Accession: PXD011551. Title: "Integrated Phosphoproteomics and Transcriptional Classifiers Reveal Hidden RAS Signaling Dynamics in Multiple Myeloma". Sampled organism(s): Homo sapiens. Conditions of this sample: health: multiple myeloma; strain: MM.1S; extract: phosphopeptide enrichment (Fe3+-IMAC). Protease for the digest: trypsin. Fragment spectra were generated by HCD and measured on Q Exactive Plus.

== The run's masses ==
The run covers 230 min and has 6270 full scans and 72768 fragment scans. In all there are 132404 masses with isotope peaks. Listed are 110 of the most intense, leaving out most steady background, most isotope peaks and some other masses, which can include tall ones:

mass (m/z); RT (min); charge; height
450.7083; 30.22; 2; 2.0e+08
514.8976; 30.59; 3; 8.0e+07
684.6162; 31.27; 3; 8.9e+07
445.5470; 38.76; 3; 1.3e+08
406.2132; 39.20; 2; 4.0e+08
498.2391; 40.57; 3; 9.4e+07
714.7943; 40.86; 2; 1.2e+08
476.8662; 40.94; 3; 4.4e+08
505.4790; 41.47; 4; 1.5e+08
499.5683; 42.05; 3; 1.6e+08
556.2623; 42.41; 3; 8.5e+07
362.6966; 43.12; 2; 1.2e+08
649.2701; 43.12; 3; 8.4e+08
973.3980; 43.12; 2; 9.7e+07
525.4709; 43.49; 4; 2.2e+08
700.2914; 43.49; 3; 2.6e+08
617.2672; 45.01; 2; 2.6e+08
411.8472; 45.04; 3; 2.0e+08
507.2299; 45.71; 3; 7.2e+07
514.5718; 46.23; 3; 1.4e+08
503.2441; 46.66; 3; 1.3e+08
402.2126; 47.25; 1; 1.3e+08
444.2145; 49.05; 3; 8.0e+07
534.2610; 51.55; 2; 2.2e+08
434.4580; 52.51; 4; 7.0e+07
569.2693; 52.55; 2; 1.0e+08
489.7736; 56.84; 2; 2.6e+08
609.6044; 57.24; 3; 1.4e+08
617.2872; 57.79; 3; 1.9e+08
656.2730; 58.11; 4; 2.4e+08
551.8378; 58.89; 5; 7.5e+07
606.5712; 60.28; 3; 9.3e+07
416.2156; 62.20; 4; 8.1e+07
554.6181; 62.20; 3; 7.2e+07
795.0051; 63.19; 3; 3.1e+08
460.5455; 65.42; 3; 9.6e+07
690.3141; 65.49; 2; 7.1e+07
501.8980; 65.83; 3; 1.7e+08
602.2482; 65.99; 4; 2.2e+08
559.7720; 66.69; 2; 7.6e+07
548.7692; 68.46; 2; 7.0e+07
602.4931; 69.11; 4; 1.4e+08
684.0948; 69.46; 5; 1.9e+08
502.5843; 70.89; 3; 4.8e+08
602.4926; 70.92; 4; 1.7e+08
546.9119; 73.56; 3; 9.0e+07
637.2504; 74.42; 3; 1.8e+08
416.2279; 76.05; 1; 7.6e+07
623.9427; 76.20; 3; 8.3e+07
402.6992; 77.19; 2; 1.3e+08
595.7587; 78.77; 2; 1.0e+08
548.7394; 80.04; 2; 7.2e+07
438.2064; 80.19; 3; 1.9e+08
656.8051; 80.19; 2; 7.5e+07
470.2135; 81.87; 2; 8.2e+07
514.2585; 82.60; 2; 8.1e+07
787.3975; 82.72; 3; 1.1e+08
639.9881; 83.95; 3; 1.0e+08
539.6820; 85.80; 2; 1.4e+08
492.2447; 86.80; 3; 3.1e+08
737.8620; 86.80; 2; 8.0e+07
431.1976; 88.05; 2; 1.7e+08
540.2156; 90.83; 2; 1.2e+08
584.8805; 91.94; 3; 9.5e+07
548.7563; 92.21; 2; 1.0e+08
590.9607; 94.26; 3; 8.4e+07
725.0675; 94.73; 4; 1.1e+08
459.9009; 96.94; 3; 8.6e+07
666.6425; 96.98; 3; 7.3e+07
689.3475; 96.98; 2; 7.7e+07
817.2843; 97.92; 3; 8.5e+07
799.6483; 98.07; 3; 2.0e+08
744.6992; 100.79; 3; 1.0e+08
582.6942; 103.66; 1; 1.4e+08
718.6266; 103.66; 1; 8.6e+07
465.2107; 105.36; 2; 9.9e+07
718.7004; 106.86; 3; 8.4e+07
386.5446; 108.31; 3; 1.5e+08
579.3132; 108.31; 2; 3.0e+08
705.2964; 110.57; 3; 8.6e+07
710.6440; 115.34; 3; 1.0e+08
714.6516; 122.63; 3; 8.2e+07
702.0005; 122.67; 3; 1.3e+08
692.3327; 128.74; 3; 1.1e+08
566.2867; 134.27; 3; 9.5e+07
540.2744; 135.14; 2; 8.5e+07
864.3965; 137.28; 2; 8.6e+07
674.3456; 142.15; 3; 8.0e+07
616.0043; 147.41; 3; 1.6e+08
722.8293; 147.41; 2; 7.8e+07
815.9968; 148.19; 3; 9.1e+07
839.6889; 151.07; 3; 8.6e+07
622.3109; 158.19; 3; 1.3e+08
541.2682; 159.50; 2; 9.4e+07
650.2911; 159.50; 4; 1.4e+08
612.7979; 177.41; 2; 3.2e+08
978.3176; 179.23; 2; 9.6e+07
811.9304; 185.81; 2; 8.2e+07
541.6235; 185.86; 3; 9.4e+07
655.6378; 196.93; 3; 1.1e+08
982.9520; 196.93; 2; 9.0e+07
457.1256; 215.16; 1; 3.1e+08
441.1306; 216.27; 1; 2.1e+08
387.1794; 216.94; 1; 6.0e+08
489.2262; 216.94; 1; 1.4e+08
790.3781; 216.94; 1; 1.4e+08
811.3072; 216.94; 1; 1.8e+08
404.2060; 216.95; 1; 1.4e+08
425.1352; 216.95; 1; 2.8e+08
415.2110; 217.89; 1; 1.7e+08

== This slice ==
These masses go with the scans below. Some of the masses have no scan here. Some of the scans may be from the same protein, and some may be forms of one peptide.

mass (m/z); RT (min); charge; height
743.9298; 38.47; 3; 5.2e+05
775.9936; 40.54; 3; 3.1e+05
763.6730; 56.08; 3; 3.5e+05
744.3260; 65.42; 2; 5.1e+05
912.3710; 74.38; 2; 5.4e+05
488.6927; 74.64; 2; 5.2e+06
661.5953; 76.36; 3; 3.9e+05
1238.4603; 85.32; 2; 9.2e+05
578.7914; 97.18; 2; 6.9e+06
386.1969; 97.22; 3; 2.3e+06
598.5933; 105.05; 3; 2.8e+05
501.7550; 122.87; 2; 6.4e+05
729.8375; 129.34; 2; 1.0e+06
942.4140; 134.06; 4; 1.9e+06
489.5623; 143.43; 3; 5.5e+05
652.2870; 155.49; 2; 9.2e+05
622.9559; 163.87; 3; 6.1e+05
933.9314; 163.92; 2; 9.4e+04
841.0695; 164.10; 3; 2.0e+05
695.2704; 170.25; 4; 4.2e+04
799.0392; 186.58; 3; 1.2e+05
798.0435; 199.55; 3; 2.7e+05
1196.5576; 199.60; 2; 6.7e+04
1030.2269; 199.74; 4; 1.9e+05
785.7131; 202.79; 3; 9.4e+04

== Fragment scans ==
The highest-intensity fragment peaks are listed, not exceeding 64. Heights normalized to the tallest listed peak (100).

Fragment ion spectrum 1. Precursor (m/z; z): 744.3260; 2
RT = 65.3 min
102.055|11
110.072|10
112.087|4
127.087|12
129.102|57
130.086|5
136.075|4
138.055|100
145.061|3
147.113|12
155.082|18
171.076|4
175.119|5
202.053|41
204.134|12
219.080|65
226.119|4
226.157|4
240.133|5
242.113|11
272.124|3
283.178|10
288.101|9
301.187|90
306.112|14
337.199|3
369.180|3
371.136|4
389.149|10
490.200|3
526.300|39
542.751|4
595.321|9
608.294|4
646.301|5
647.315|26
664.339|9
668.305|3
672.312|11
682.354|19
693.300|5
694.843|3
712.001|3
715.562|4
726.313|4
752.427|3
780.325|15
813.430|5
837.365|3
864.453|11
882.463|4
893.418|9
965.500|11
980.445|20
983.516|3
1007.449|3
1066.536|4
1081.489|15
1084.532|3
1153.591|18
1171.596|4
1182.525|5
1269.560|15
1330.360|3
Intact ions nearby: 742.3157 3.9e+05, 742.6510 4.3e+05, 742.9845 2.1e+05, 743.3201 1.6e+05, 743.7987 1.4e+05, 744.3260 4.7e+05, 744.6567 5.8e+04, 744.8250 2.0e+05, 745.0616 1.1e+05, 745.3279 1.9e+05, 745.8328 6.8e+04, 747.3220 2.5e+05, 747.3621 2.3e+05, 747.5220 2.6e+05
Suggested sequence: AM(ox)STTSISS(ph)PQPGK 0.99
Peak labels: 129.102 (y1-H2O); 130.086 (y1-NH3); 147.113 (y1); 155.082 (b2-CH4SO); 204.134 (y2); 219.080 (b2); 226.119 (PQ internal); 242.113 (b3-CH4SO); 283.178 (y3-H2O); 288.101 (b3-H2O); 301.187 (y3); 306.112 (b3); 389.149 (b4-H2O); 490.200 (b5-H2O); 526.300 (y5); 595.321 (y6-H3PO4); 682.354 (y7-H3PO4); 693.300 (y6); 780.325 (y7); 882.463 (y9-H3PO4); 893.418 (y8); 980.445 (y9); 983.516 (y10-H3PO4); 1081.489 (y10); 1171.596 (y12-H3PO4); 1182.525 (y11); 1269.560 (y12)

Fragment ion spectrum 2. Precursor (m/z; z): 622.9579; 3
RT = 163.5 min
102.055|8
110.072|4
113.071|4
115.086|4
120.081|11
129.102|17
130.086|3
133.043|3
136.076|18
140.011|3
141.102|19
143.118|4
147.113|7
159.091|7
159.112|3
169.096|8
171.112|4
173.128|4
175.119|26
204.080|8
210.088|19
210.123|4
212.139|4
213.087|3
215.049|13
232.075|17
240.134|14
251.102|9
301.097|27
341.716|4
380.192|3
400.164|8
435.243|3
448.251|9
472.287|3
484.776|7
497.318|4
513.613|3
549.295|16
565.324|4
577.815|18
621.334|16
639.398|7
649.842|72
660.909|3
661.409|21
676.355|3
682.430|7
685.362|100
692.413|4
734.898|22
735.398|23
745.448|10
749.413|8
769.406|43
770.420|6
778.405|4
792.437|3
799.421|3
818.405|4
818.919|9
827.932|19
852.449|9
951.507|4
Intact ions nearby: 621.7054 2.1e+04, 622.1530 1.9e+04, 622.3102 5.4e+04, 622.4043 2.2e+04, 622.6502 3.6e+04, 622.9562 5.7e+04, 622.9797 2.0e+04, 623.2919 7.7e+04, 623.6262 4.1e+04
Suggested sequence: AC(cam)S(ph)VAGSWVC(cam)PRPLAR 0.99
Peak labels: 133.043 (immonium C(cam)); 143.118 (VA-CO internal); 159.091 (immonium W); 171.112 (VA internal); 175.119 (y1); 204.080 (a2); 232.075 (b2); 301.097 (b3-H3PO4); 400.164 (b4-H3PO4); 435.243 (y7++); 484.776 (y8++); 577.815 (y9++); 621.334 (y10++); 649.842 (y11++); 676.355 (y12-H2O++); 685.362 (y12++); 692.413 (y6-NH3); 734.898 (y13++); 735.398 (y13++ iso1); 769.406 (y14-H3PO4++); 818.405 (y14++); 852.449 (y7-NH3)

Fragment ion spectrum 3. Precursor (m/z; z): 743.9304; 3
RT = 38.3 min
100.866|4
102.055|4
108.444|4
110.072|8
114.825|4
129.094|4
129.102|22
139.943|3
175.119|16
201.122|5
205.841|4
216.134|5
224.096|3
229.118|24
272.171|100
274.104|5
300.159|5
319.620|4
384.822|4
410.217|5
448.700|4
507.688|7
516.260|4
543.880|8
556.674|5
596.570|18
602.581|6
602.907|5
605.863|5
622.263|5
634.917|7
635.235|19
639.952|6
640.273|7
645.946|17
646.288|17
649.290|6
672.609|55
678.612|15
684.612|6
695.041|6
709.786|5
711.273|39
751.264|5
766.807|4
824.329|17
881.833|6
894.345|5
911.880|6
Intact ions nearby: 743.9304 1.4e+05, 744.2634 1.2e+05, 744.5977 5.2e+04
Suggested sequence: unknown

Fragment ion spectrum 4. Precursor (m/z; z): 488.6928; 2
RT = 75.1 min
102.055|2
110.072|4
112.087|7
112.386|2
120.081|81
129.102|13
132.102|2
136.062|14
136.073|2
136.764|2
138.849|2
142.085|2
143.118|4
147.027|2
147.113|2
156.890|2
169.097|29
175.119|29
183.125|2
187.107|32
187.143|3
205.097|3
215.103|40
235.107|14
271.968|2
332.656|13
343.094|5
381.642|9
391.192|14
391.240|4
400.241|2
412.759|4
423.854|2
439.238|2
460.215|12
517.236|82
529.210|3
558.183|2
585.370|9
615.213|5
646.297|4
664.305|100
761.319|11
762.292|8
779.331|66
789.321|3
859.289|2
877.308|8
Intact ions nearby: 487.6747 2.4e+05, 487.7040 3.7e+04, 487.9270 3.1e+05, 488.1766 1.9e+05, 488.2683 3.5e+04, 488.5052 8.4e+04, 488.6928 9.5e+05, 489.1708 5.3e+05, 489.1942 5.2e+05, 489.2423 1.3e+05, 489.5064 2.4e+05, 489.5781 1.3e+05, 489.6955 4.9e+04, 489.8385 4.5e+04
Suggested sequence: VDFGS(ph)SER 0.95
Peak labels: 102.055 (immonium E); 112.087 (immonium R-NH3); 120.081 (immonium F); 175.119 (y1); 187.107 (a2); 205.097 (FG internal); 215.103 (b2); 332.656 (y6-H3PO4++); 381.642 (y6++); 391.192 (y3); 460.215 (y4-H3PO4); 517.236 (y5-H3PO4); 558.183 (y4); 615.213 (y5); 664.305 (y6-H3PO4); 762.292 (y6); 779.331 (y7-H3PO4); 859.289 (y7-H2O); 877.308 (y7)

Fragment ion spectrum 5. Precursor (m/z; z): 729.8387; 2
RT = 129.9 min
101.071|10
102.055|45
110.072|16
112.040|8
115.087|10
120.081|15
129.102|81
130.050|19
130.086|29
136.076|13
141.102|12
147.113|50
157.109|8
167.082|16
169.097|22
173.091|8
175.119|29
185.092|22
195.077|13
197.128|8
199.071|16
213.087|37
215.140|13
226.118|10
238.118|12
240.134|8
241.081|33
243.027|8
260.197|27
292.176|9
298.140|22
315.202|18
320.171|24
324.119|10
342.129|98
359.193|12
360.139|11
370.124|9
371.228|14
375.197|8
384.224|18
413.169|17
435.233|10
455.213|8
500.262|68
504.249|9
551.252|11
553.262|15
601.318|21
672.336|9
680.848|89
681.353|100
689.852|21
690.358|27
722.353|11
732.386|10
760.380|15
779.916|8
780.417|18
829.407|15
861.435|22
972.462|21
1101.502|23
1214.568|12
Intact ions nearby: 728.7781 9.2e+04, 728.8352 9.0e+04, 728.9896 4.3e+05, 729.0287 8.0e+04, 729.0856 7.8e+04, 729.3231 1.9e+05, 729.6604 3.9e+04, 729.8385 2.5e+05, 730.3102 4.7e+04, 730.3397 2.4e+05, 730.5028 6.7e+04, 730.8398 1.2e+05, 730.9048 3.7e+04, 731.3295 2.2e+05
Suggested sequence: RYPT(ph)PYPDELK 0.99
Peak labels: 102.055 (immonium E); 129.102 (y1-H2O); 130.086 (y1-NH3); 136.076 (immonium Y); 147.113 (y1); 260.197 (y2); 292.176 (a2); 320.171 (b2); 324.119 (PDE-H2O internal); 342.129 (PDE internal); 371.228 (y3-H2O); 455.213 (PDEL internal); 500.262 (b4-H3PO4); 551.252 (b9-H3PO4++); 601.318 (y5); 680.848 (precursor-H3PO4++); 681.353 (precursor-H3PO4++ iso1); 760.380 (b6-H3PO4); 861.435 (y7); 972.462 (b8-H3PO4); 1101.502 (b9-H3PO4)

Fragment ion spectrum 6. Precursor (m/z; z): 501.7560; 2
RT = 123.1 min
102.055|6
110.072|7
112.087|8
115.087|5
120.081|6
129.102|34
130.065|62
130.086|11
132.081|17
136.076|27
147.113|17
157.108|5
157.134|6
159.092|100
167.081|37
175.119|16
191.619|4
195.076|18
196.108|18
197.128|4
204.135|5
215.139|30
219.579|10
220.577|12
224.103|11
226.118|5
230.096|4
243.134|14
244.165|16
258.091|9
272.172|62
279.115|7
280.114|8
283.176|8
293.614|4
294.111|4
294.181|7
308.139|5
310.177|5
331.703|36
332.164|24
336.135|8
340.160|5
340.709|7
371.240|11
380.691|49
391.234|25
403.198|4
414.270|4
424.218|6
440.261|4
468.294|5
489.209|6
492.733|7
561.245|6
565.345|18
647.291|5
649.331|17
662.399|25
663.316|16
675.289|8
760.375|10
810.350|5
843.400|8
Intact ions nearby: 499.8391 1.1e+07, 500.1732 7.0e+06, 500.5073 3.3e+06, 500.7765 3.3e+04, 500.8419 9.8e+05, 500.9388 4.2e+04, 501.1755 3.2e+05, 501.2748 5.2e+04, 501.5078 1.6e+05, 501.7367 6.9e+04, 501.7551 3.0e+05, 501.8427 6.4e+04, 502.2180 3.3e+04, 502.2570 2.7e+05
Suggested sequence: LEPPLT(ph)PR 0.99
Peak labels: 102.055 (immonium E); 112.087 (immonium R-NH3); 157.108 (y1-H2O); 175.119 (y1); 215.139 (a2); 243.134 (b2); 272.172 (y2); 283.176 (y5-H3PO4++); 331.703 (y6-H3PO4++); 332.164 (y5++); 380.691 (y6++); 468.294 (y4-H3PO4); 489.209 (PPLT(ph) internal); 565.345 (y5-H3PO4); 662.399 (y6-H3PO4); 663.316 (y5); 760.375 (y6)

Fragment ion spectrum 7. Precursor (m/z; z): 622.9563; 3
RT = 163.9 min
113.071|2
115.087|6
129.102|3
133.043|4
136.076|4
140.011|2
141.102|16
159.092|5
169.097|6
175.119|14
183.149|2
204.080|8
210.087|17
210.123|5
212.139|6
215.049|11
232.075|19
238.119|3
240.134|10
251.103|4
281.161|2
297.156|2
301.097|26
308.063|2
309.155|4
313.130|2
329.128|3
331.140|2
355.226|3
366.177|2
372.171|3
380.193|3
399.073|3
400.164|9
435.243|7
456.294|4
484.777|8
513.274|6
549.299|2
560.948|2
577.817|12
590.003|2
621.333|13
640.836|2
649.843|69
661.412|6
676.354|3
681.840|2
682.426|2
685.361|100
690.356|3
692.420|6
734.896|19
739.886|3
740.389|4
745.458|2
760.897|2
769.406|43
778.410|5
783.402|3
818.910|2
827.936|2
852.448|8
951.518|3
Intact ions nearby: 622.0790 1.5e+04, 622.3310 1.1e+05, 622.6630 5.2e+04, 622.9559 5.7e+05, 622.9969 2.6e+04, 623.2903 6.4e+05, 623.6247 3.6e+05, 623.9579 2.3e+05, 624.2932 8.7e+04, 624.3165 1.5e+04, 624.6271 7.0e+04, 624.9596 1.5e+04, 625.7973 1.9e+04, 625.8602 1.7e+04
Same precursor as scan 2 and at about the same time. Recurring here: that scan's y1, y7++, y8++, y9++, y10++, y11++, y12++ and y13++.
Suggested sequence: AC(cam)S(ph)VAGSWVC(cam)PRPLAR 0.99
Peak labels: 133.043 (immonium C(cam)); 159.092 (immonium W); 175.119 (y1); 204.080 (a2); 232.075 (b2); 301.097 (b3-H3PO4); 313.130 (GSW-H2O internal); 331.140 (GSW internal); 355.226 (y6++); 399.073 (b3); 400.164 (b4-H3PO4); 435.243 (y7++); 456.294 (y4); 484.777 (y8++); 577.817 (y9++); 621.333 (y10++); 640.836 (y11-H2O++); 649.843 (y11++); 676.354 (y12-H2O++); 685.361 (y12++); 692.420 (y6-NH3); 734.896 (y13++); 769.406 (y14-H3PO4++); 852.448 (y7-NH3); 951.518 (y8-NH3)

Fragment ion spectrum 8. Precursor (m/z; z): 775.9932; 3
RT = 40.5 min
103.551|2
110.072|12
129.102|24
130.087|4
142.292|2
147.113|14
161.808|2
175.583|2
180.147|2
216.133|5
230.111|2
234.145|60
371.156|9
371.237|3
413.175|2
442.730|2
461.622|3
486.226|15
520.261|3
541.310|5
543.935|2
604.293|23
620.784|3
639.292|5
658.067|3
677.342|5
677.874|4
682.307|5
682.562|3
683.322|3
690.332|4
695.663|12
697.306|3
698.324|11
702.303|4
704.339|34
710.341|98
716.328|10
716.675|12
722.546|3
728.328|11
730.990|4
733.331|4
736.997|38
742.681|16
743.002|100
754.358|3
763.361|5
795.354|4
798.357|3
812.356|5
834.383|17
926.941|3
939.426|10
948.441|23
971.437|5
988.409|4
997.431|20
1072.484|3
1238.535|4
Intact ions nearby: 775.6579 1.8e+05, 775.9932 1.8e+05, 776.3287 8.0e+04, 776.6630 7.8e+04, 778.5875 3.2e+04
Suggested sequence: no peptide assigned

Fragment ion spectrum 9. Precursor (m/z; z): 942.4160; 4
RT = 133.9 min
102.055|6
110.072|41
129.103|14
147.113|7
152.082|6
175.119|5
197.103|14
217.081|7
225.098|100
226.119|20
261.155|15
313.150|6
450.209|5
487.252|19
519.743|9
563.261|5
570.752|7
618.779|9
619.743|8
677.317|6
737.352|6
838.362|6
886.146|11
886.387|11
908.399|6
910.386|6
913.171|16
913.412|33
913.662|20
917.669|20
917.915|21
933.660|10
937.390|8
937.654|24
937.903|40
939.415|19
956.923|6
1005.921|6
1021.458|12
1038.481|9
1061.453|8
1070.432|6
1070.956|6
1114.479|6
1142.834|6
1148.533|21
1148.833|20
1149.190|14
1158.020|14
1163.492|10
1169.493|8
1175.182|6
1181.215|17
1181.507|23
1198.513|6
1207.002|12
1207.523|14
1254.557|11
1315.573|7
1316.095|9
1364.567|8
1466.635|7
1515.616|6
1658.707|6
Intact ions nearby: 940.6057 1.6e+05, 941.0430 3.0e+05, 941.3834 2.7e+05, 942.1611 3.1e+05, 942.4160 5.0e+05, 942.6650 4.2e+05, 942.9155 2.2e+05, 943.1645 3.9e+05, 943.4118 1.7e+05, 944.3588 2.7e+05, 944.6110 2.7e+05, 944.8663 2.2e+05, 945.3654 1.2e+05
Suggested sequence: HSPQSSLSDVSEVSSVEHTQESSVQGSC(cam)RS(ph)PENK selected as M+1 0.70 or HSPQSSLSDVSEVSSVEHTQESSVQGS(ph)C(cam)RSPENK selected as M+1 0.15 or HSPQSSLSDVSEVSSVEHTQESS(ph)VQGSC(cam)RSPENK selected as M+1 0.05
The site of the modification is ambiguous.
Peak labels under the best match: 102.055 (immonium E); 110.072 (immonium H); 129.103 (y1-H2O); 147.113 (y1); 197.103 (a2); 217.081 (SE internal); 225.098 (b2); 226.119 (PQ internal); 261.155 (y2); 313.150 (SPQ internal); 450.209 (b4); 487.252 (y4); 519.743 (b10++); 563.261 (b11++); 618.779 (b12-H2O++); 677.317 (b13++); 737.352 (b7); 917.669 (precursor-H3PO4++++); 917.915 (precursor-H3PO4++++ iso1); 937.390 (y16++); 937.654 (precursor-H2O++++); 937.903 (precursor-NH3++++); 939.415 (b9); 956.923 (y17-H3PO4++); 1005.921 (y17++); 1021.458 (b10-NH3); 1038.481 (b10); 1070.432 (y18++); 1148.833 (y31+++); 1158.020 (y21-H3PO4++); 1163.492 (y20++); 1207.002 (y21++); 1254.557 (b12); 1315.573 (y24-H3PO4++); 1364.567 (y24++); 1515.616 (y13); 1658.707 (y30++)

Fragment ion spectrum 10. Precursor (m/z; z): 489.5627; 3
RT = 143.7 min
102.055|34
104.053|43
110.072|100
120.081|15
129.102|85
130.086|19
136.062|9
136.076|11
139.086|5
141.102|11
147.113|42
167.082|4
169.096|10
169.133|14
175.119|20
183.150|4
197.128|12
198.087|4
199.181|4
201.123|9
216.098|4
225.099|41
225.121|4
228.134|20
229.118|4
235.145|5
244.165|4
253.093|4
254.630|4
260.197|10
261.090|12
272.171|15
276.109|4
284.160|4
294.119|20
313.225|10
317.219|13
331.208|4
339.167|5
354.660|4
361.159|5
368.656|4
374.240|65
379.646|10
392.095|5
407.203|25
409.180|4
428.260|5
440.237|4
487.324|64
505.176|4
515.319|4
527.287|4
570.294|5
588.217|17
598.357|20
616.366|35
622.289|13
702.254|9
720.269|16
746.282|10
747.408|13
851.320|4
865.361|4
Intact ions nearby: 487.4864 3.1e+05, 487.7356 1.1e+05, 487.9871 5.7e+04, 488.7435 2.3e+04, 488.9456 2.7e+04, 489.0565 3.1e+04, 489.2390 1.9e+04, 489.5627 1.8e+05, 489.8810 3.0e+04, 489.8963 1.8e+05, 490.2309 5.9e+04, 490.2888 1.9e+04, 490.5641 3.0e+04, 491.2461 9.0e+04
Suggested sequence: SHS(ph)ITNMEIGGLK 0.98
Peak labels: 102.055 (immonium E); 104.053 (immonium M); 110.072 (immonium H); 129.102 (y1-H2O); 130.086 (y1-NH3); 147.113 (y1); 198.087 (TN-H2O internal); 216.098 (TN internal); 225.099 (b2); 228.134 (IGG internal); 244.165 (y5++); 253.093 (b4++); 254.630 (b5-H3PO4++); 260.197 (y2); 261.090 (ME internal); 294.119 (b3-H3PO4); 317.219 (y3); 374.240 (y4); 392.095 (b3); 407.203 (b4-H3PO4); 487.324 (y5); 505.176 (b4); 588.217 (b5-H2O); 598.357 (y6-H2O); 616.366 (y6); 622.289 (b6-H3PO4); 702.254 (b6-H2O); 720.269 (b6); 747.408 (y7); 851.320 (b7)

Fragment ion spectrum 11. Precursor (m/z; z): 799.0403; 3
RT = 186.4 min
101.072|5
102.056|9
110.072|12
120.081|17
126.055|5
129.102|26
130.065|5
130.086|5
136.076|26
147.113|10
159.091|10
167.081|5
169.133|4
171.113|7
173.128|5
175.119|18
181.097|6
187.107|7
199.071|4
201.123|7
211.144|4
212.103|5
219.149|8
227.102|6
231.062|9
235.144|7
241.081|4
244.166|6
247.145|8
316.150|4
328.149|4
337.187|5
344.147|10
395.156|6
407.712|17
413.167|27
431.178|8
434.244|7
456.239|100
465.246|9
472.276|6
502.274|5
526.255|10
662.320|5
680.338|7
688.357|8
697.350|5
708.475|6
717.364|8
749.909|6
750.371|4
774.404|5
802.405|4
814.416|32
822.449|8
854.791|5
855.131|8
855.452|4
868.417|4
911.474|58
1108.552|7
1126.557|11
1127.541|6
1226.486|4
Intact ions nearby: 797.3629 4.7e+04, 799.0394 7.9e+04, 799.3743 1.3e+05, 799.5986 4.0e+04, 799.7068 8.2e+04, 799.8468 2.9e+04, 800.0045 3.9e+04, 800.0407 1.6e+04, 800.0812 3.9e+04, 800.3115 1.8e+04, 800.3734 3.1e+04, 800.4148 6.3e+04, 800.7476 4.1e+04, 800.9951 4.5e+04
Suggested sequence: DDLSLYGAS(ph)PGLGGTPPSQNNVR 0.75 or DDLSLYGASPGLGGT(ph)PPSQNNVR 0.10
The site of the modification is ambiguous.
Peak labels under the best match: 101.072 (immonium Q); 136.076 (immonium Y); 171.113 (GL internal); 173.128 (LS-CO internal); 175.119 (y1); 201.123 (LS internal); 231.062 (b2); 316.150 (a3); 344.147 (b3); 407.712 (y7++); 413.167 (b4-H2O); 431.178 (b4); 456.239 (y8++); 502.274 (y4); 526.255 (b5-H2O); 688.357 (y14-H2O++); 717.364 (y6); 814.416 (y7); 911.474 (y8); 1108.552 (y11-H2O); 1126.557 (y11)

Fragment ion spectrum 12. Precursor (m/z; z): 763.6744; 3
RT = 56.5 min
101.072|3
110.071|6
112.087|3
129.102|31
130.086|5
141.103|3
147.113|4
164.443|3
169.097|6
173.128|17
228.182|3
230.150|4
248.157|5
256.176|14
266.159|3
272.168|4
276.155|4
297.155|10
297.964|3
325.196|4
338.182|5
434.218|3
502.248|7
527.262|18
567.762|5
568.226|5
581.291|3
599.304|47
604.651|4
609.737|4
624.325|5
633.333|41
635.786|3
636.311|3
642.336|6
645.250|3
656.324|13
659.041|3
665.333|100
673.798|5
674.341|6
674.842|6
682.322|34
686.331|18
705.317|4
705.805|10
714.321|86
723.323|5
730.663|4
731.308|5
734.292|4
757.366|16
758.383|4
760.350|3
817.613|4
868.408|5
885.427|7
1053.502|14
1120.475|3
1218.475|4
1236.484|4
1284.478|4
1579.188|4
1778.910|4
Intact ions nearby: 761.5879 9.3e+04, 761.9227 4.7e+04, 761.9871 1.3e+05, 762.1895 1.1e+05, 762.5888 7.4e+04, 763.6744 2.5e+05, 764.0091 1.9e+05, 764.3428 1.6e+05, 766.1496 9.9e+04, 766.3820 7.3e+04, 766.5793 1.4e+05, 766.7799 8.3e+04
Suggested sequence: SIHKS(ph)SQDGDTPAQASPPEEK 0.50 or SIHKSS(ph)QDGDTPAQASPPEEK 0.40 or SIHKSSQDGDT(ph)PAQASPPEEK 0.05
The site of the modification is ambiguous.
Peak labels under the best match: 101.072 (immonium Q); 110.071 (immonium H); 129.102 (y1-H2O); 130.086 (y1-NH3); 147.113 (y1); 173.128 (a2); 276.155 (y2); 297.155 (PAQ internal); 338.182 (b3); 434.218 (y8-H2O++); 502.248 (y4); 527.262 (y10++); 568.226 (b10++); 581.291 (y5-H2O); 599.304 (y5); 609.737 (b11-H2O++); 686.331 (y6); 757.366 (y7); 868.408 (y8-NH3); 885.427 (y8); 1053.502 (y10); 1218.475 (b11-H2O); 1236.484 (b11)

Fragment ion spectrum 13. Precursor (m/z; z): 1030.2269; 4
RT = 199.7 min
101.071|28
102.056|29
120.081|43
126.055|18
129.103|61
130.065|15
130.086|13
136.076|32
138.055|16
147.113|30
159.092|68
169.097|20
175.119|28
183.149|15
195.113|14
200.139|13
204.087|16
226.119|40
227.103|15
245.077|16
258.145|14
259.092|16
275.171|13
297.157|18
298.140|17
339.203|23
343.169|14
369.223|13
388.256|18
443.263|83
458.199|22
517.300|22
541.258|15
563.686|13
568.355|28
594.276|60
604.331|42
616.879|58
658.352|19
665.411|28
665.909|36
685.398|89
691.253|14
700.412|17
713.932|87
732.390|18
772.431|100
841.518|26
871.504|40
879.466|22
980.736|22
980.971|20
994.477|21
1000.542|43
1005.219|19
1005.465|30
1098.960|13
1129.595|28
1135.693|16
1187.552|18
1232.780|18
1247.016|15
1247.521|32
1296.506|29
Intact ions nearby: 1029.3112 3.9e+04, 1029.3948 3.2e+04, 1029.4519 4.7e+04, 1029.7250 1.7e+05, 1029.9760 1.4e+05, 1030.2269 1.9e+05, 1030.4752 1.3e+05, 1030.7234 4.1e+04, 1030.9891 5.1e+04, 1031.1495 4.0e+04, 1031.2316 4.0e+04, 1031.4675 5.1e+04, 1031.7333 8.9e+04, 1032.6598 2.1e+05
Suggested sequence: SSQDGDTPAQAS(ph)PPEEKVPAELDEVGSWEEVSPATAAVR selected as M+1 0.55
Peak labels: 101.071 (immonium Q); 102.056 (immonium E); 159.092 (immonium W); 175.119 (y1); 297.157 (PAQ internal); 298.140 (PAE internal); 685.398 (y7); 691.253 (b7); 772.431 (y8); 871.504 (y9); 1000.542 (y10); 1129.595 (y11)

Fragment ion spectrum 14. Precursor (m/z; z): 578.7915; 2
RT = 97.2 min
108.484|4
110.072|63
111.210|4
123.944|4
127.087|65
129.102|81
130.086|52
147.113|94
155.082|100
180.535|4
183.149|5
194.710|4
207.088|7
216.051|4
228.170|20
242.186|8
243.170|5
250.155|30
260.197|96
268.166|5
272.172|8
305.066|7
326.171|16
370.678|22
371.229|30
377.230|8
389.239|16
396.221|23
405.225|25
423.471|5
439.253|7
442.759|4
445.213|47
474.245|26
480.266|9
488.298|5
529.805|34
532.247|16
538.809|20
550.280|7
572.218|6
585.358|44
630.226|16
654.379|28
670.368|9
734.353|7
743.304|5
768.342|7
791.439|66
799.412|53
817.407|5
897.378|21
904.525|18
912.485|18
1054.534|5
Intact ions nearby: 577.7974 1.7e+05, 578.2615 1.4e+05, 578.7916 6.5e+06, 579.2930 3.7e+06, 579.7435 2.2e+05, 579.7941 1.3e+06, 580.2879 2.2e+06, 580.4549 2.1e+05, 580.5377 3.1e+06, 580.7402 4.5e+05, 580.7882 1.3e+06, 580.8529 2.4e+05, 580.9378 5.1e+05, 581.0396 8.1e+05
Suggested sequence: GPIHS(ph)PVELK 0.99
Peak labels: 110.072 (immonium H); 127.087 (a2); 129.102 (y1-H2O); 130.086 (y1-NH3); 147.113 (y1); 155.082 (b2); 242.186 (y2-H2O); 243.170 (y2-NH3); 250.155 (b3-H2O); 260.197 (y2); 268.166 (b3); 305.066 (HS(ph) internal); 326.171 (PVE internal); 371.229 (y3-H2O); 377.230 (a4); 389.239 (y3); 396.221 (y7-H3PO4++); 405.225 (b4); 439.253 (PVEL internal); 445.213 (y7++); 474.245 (b5-H3PO4); 529.805 (precursor-H3PO4++); 550.280 (y9++); 572.218 (b5); 585.358 (y5); 654.379 (y6-H3PO4); 670.368 (b7-H3PO4); 734.353 (y6-H2O); 768.342 (b7); 791.439 (y7-H3PO4); 799.412 (b8-H3PO4); 897.378 (b8); 904.525 (y8-H3PO4); 912.485 (b9-H3PO4)

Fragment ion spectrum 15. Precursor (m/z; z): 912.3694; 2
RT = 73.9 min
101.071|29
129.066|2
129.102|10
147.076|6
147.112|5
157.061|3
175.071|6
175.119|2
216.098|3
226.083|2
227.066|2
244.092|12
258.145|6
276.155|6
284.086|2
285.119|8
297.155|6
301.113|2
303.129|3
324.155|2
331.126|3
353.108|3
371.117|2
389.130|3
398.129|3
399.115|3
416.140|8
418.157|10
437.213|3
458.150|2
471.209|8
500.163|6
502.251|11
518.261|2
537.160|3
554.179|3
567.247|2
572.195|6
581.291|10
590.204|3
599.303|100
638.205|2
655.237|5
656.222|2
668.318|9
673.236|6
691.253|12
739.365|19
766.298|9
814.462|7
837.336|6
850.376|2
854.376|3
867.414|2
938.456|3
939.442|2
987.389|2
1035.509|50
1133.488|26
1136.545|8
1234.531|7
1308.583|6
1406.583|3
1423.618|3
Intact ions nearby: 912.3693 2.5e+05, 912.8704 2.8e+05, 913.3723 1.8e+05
Suggested sequence: SSQDGDTPAQAS(ph)PPEEK 0.99
Peak labels: 101.071 (immonium Q); 129.102 (y1-H2O); 147.076 (a2); 147.112 (y1); 157.061 (b2-H2O); 175.071 (b2); 216.098 (SQ internal); 244.092 (QD internal); 258.145 (y2-H2O); 276.155 (y2); 285.119 (b3-H2O); 297.155 (PAQ internal); 301.113 (QDG internal); 303.129 (b3); 324.155 (PPE internal); 331.126 (SQD internal); 389.130 (DGDT internal); 416.140 (QDGD internal); 418.157 (b4); 458.150 (b5-NH3); 502.251 (y4); 518.261 (y10-H3PO4++); 567.247 (y10++); 572.195 (b6-H2O); 581.291 (y5-H2O); 590.204 (b6); 599.303 (y5); 668.318 (y6-H3PO4); 673.236 (b7-H2O); 691.253 (b7); 739.365 (y7-H3PO4); 766.298 (y6); 837.336 (y7); 867.414 (y8-H3PO4); 938.456 (y9-H3PO4); 1035.509 (y10-H3PO4); 1133.488 (y10); 1136.545 (y11-H3PO4); 1234.531 (y11); 1406.583 (y13); 1423.618 (y14-H3PO4)

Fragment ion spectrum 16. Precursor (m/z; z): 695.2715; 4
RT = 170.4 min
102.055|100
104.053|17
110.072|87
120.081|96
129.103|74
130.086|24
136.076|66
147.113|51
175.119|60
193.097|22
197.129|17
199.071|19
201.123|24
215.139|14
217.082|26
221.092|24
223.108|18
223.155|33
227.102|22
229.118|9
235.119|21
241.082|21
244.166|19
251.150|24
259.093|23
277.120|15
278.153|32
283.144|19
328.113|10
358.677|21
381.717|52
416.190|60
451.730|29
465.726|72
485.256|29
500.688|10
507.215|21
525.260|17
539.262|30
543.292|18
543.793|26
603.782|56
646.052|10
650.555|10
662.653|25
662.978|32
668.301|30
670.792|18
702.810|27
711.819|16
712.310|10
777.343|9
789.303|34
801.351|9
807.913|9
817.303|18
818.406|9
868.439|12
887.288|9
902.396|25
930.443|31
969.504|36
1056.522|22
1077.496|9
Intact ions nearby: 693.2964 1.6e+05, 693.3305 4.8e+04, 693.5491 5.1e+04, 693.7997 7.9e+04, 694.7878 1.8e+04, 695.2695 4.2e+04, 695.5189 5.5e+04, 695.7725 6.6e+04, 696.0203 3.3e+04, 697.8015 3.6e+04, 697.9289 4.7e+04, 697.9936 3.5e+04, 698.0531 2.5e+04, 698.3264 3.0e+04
Suggested sequence: HIVNHDDVFEESEELS(ph)S(ph)DEEMK 0.98
Peak labels: 102.055 (immonium E); 104.053 (immonium M); 110.072 (immonium H); 120.081 (immonium F); 129.103 (y1-H2O); 130.086 (y1-NH3); 147.113 (y1); 223.155 (a2); 251.150 (b2); 278.153 (y2); 358.677 (b6++); 416.190 (b7++); 465.726 (b8++); 500.688 (y8-H3PO4++); 539.262 (b9++); 603.782 (b10++); 668.301 (b11++); 702.810 (b12-H2O++); 711.819 (b12++); 887.288 (y7-H3PO4); 930.443 (b8)

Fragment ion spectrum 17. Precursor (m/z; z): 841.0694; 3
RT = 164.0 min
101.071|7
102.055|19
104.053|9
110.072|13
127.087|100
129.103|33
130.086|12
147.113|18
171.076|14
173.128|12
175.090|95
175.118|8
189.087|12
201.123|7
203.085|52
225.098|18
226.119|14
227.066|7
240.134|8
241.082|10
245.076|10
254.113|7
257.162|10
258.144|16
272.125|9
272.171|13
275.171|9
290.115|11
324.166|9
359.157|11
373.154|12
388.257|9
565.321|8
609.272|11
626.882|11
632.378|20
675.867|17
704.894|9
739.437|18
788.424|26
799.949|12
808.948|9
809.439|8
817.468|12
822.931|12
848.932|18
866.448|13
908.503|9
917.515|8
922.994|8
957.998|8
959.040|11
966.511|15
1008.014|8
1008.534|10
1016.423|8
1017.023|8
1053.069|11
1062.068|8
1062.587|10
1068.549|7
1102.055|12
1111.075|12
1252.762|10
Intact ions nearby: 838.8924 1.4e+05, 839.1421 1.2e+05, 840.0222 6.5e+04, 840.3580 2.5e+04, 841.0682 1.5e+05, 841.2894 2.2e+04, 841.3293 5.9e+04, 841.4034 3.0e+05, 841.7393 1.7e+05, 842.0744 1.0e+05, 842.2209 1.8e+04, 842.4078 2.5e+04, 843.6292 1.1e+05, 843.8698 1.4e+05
Suggested sequence: AMSTTSISS(ph)PQPGKLRS(ph)PFLQK 0.98
Peak labels: 101.071 (immonium Q); 104.053 (immonium M); 129.103 (y1-H2O); 130.086 (y1-NH3); 147.113 (y1); 171.076 (ST-H2O internal); 173.128 (SI-CO internal); 175.090 (a2); 189.087 (ST internal); 201.123 (SI internal); 203.085 (b2); 226.119 (PQ internal); 257.162 (y2-H2O); 258.144 (y2-NH3); 275.171 (y2); 290.115 (b3); 373.154 (b4-H2O); 388.257 (y3); 626.882 (y11-H3PO4++); 632.378 (y5); 675.867 (y11++); 739.437 (y13-H3PO4++); 788.424 (y13++); 822.931 (y14-H3PO4++); 866.448 (y15-H3PO4++); 922.994 (y16-H3PO4++); 966.511 (y17-H3PO4++); 1017.023 (y18-H3PO4++); 1068.549 (y8); 1111.075 (y20-H3PO4++); 1252.762 (y11-H3PO4)

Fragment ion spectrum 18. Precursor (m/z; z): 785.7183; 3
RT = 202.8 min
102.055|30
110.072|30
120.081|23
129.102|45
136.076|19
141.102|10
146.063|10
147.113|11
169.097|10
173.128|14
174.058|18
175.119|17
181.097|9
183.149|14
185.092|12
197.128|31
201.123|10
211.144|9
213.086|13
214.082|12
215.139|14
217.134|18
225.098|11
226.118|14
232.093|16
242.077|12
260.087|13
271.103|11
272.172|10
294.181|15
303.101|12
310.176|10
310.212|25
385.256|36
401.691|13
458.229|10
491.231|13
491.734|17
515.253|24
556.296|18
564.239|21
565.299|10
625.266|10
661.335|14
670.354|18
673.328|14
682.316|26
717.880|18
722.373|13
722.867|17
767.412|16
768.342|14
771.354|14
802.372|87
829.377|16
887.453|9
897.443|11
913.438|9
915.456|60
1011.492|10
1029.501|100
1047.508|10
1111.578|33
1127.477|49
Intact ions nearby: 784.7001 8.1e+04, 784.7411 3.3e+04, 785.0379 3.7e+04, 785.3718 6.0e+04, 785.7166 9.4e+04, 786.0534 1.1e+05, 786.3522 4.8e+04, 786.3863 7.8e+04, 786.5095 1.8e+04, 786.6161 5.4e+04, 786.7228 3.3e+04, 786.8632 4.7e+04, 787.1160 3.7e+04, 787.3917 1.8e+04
Suggested sequence: HSLYTAELITVPFDSES(ph)PIR 0.70 or HSLYTAELITVPFDS(ph)ESPIR 0.20
The site of the modification is ambiguous.
Peak labels under the best match: 102.055 (immonium E); 110.072 (immonium H); 120.081 (immonium F); 136.076 (immonium Y); 173.128 (SL-CO internal); 175.119 (y1); 183.149 (PI-CO internal); 197.128 (VP internal); 201.123 (SL internal); 211.144 (PI internal); 215.139 (IT internal); 225.098 (b2); 385.256 (y3); 401.691 (b7++); 458.229 (b8++); 515.253 (y9-H3PO4++); 556.296 (b10-H2O++); 564.239 (y9++); 565.299 (b10++); 670.354 (y6-H3PO4); 673.328 (b6); 802.372 (b7); 897.443 (b8-H2O); 915.456 (b8); 1029.501 (y9-H3PO4); 1111.578 (b10-H2O); 1127.477 (y9)

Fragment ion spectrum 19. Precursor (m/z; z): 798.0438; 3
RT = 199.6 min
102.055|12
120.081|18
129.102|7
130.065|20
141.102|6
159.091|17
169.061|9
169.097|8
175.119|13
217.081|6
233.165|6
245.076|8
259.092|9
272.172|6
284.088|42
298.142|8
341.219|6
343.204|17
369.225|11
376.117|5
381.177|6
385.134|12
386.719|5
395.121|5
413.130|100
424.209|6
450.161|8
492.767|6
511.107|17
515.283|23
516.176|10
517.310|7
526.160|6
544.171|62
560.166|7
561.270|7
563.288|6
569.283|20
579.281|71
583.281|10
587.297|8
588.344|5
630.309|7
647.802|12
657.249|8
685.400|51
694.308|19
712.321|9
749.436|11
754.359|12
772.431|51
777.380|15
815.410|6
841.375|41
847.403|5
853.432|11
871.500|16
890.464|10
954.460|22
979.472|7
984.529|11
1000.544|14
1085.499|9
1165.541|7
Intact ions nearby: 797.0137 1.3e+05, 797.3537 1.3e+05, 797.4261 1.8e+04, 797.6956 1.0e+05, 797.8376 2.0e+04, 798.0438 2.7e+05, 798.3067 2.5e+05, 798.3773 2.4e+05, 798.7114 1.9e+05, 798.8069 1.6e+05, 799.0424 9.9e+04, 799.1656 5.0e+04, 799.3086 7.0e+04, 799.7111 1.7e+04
Suggested sequence: VPAELDEVGS(ph)WEEVSPATAAVR 0.99
Peak labels: 102.055 (immonium E); 159.091 (immonium W); 175.119 (y1); 298.142 (PAE internal); 343.204 (y7++); 386.719 (y8++); 517.310 (y5); 588.344 (y6); 685.400 (y7); 754.359 (b7); 772.431 (y8); 853.432 (b8); 871.500 (y9); 979.472 (b10-H3PO4); 1000.544 (y10)

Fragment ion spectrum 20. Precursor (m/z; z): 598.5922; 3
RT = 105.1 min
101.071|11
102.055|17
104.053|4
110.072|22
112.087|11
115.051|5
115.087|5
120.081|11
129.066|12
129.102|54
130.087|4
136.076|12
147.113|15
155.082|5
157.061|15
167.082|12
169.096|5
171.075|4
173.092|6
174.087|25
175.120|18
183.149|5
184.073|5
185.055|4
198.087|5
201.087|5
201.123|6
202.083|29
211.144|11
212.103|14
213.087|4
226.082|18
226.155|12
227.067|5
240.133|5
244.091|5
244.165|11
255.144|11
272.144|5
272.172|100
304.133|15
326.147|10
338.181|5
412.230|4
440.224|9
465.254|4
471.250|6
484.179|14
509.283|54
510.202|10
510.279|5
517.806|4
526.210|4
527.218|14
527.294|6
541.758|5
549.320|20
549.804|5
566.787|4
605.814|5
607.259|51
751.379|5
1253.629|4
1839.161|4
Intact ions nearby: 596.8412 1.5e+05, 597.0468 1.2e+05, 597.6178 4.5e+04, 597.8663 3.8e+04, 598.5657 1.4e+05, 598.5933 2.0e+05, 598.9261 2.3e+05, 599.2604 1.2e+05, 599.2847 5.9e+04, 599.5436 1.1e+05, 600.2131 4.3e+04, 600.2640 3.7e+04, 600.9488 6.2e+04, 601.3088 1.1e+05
Suggested sequence: NSPNNMSLSNQPGT(ph)PR 0.90
Peak labels: 101.071 (immonium Q); 104.053 (immonium M); 112.087 (immonium R-NH3); 155.082 (PG internal); 174.087 (a2); 175.120 (y1); 184.073 (b2-H2O); 185.055 (b2-NH3); 201.123 (SL internal); 202.083 (b2); 212.103 (PN internal); 255.144 (y2-NH3); 272.172 (y2); 304.133 (y5++); 326.147 (PNN internal); 412.230 (y4-H3PO4); 509.283 (y5-H3PO4); 510.202 (y4); 527.218 (b5); 607.259 (y5); 751.379 (y7-H3PO4)

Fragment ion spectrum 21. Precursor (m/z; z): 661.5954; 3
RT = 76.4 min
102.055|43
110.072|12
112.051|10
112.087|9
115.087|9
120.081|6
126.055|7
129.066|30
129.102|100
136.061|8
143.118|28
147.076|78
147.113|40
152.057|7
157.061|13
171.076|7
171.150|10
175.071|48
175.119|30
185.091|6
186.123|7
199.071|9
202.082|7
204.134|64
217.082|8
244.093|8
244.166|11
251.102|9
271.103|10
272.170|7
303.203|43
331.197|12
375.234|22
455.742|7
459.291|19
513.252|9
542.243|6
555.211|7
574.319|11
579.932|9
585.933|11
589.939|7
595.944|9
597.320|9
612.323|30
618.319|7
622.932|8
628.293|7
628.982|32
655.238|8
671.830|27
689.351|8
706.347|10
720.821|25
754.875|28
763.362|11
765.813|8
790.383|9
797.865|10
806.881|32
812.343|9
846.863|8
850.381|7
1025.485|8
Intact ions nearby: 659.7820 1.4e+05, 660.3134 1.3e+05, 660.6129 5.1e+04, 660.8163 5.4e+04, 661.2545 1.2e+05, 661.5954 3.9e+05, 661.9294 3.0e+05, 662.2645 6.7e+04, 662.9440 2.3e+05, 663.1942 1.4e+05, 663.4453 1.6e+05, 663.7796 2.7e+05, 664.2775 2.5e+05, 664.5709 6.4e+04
Suggested sequence: SSSNS(ph)PRTS(ph)ETDDGVVGK 0.55 or SSSNS(ph)PRT(ph)SETDDGVVGK 0.20 or SSSNS(ph)PRTSET(ph)DDGVVGK 0.05
The site of the modification is ambiguous.
Peak labels under the best match: 102.055 (immonium E); 112.087 (immonium R-NH3); 129.102 (y1-H2O); 147.076 (a2); 147.113 (y1); 157.061 (b2-H2O); 175.071 (b2); 186.123 (y2-H2O); 204.134 (y2); 244.093 (b3-H2O); 303.203 (y3); 459.291 (y5); 574.319 (y6); 671.830 (y13-H3PO4++); 689.351 (y7); 720.821 (y13++)

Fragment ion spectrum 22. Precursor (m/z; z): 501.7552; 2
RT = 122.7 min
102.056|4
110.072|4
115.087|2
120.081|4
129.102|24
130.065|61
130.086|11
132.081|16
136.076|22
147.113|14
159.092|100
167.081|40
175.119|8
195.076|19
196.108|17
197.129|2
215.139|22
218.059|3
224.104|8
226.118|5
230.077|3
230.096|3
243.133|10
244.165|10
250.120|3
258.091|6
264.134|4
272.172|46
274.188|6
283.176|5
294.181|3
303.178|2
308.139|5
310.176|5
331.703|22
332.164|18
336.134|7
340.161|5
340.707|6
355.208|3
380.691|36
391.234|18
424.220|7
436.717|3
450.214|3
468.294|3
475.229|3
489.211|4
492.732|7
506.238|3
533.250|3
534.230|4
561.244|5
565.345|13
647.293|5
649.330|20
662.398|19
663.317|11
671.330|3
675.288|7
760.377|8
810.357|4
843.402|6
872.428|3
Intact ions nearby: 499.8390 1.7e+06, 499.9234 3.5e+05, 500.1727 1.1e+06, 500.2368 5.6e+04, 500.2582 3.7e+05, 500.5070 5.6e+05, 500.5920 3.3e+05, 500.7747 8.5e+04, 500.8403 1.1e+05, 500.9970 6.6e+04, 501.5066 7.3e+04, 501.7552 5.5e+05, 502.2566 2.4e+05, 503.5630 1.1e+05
The same precursor as scan 6 and at about the same time. Recurring here: scan 6's b2, y1, y2, y5, y5++, y6 and y6++.
Suggested sequence: LEPPLT(ph)PR 0.99
Peak labels: 102.056 (immonium E); 175.119 (y1); 215.139 (a2); 243.133 (b2); 272.172 (y2); 283.176 (y5-H3PO4++); 331.703 (y6-H3PO4++); 332.164 (y5++); 355.208 (y3-H3PO4); 380.691 (y6++); 468.294 (y4-H3PO4); 489.211 (PPLT(ph) internal); 565.345 (y5-H3PO4); 662.398 (y6-H3PO4); 663.317 (y5); 760.377 (y6)

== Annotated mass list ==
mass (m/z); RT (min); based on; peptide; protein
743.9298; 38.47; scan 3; unknown; -
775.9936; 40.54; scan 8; unknown; -
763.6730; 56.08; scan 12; SIHKS(ph)SQDGDTPAQASPPEEK (site uncertain); ARHGAP27
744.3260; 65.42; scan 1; AM(ox)STTSISS(ph)PQPGK; DBNL
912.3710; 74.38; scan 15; SSQDGDTPAQAS(ph)PPEEK; ARHGAP27
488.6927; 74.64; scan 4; VDFGS(ph)SER; ARHGAP27
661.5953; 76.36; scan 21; SSSNS(ph)PRTS(ph)ETDDGVVGK (site uncertain); NFIL3
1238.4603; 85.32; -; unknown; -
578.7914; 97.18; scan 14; GPIHS(ph)PVELK; NFIL3
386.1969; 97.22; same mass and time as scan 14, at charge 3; GPIHS(ph)PVELK; NFIL3
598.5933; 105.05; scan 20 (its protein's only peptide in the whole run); NSPNNMSLSNQPGT(ph)PR; SSBP2 (rests on one peptide)
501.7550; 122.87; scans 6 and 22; LEPPLT(ph)PR; C15orf39
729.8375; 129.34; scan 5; RYPT(ph)PYPDELK; ERBIN
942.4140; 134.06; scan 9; HSPQSSLSDVSEVSSVEHTQESSVQGSC(cam)RS(ph)PENK selected as M+1 (site uncertain); NFIL3
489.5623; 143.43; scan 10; SHS(ph)ITNMEIGGLK; ERBIN
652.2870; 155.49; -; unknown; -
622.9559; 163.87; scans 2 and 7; AC(cam)S(ph)VAGSWVC(cam)PRPLAR; ARHGAP27
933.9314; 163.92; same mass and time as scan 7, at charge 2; AC(cam)S(ph)VAGSWVC(cam)PRPLAR; ARHGAP27
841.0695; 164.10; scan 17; AMSTTSISS(ph)PQPGKLRS(ph)PFLQK; DBNL
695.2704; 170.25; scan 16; HIVNHDDVFEESEELS(ph)S(ph)DEEMK; ERBIN
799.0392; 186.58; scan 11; DDLSLYGAS(ph)PGLGGTPPSQNNVR (site uncertain); C15orf39
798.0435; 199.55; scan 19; VPAELDEVGS(ph)WEEVSPATAAVR; ARHGAP27
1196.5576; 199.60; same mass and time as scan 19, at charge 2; VPAELDEVGS(ph)WEEVSPATAAVR; ARHGAP27
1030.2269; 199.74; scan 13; SSQDGDTPAQAS(ph)PPEEKVPAELDEVGSWEEVSPATAAVR selected as M+1 (uncertain); ARHGAP27, if the peptide is right
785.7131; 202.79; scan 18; HSLYTAELITVPFDSES(ph)PIR (site uncertain); ATAD5

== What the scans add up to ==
- Scans 1 and 17: 2 peptides of Drebrin-like protein (DBNL, Q9UJU6). These scans cover residues 267-288 of its 430 residues.
- Scans 2, 4, 7, 12, 15 and 19: 5 peptides of Rho GTPase-activating protein 27 (ARHGAP27, Q6ZUM4). These scans cover residues 180-195, 451-493 and 628-635 of its 889 residues. Scan 13 may belong here too.
- Scans 5, 10 and 16: 3 peptides of Erbin (ERBIN, Q96RT1). These scans cover residues 482-492, 587-608 and 870-882 of its 1412 residues.
- Scans 6, 11 and 22: 2 peptides of Uncharacterized protein C15orf39 (C15orf39, Q6ZRI6). These scans cover residues 359-366 and 383-405 of its 1047 residues.
- Scans 9, 14 and 21: 3 peptides of Nuclear factor interleukin-3-regulated protein (NFIL3, Q16649). These scans cover residues 181-214, 267-284 and 297-306 of its 462 residues.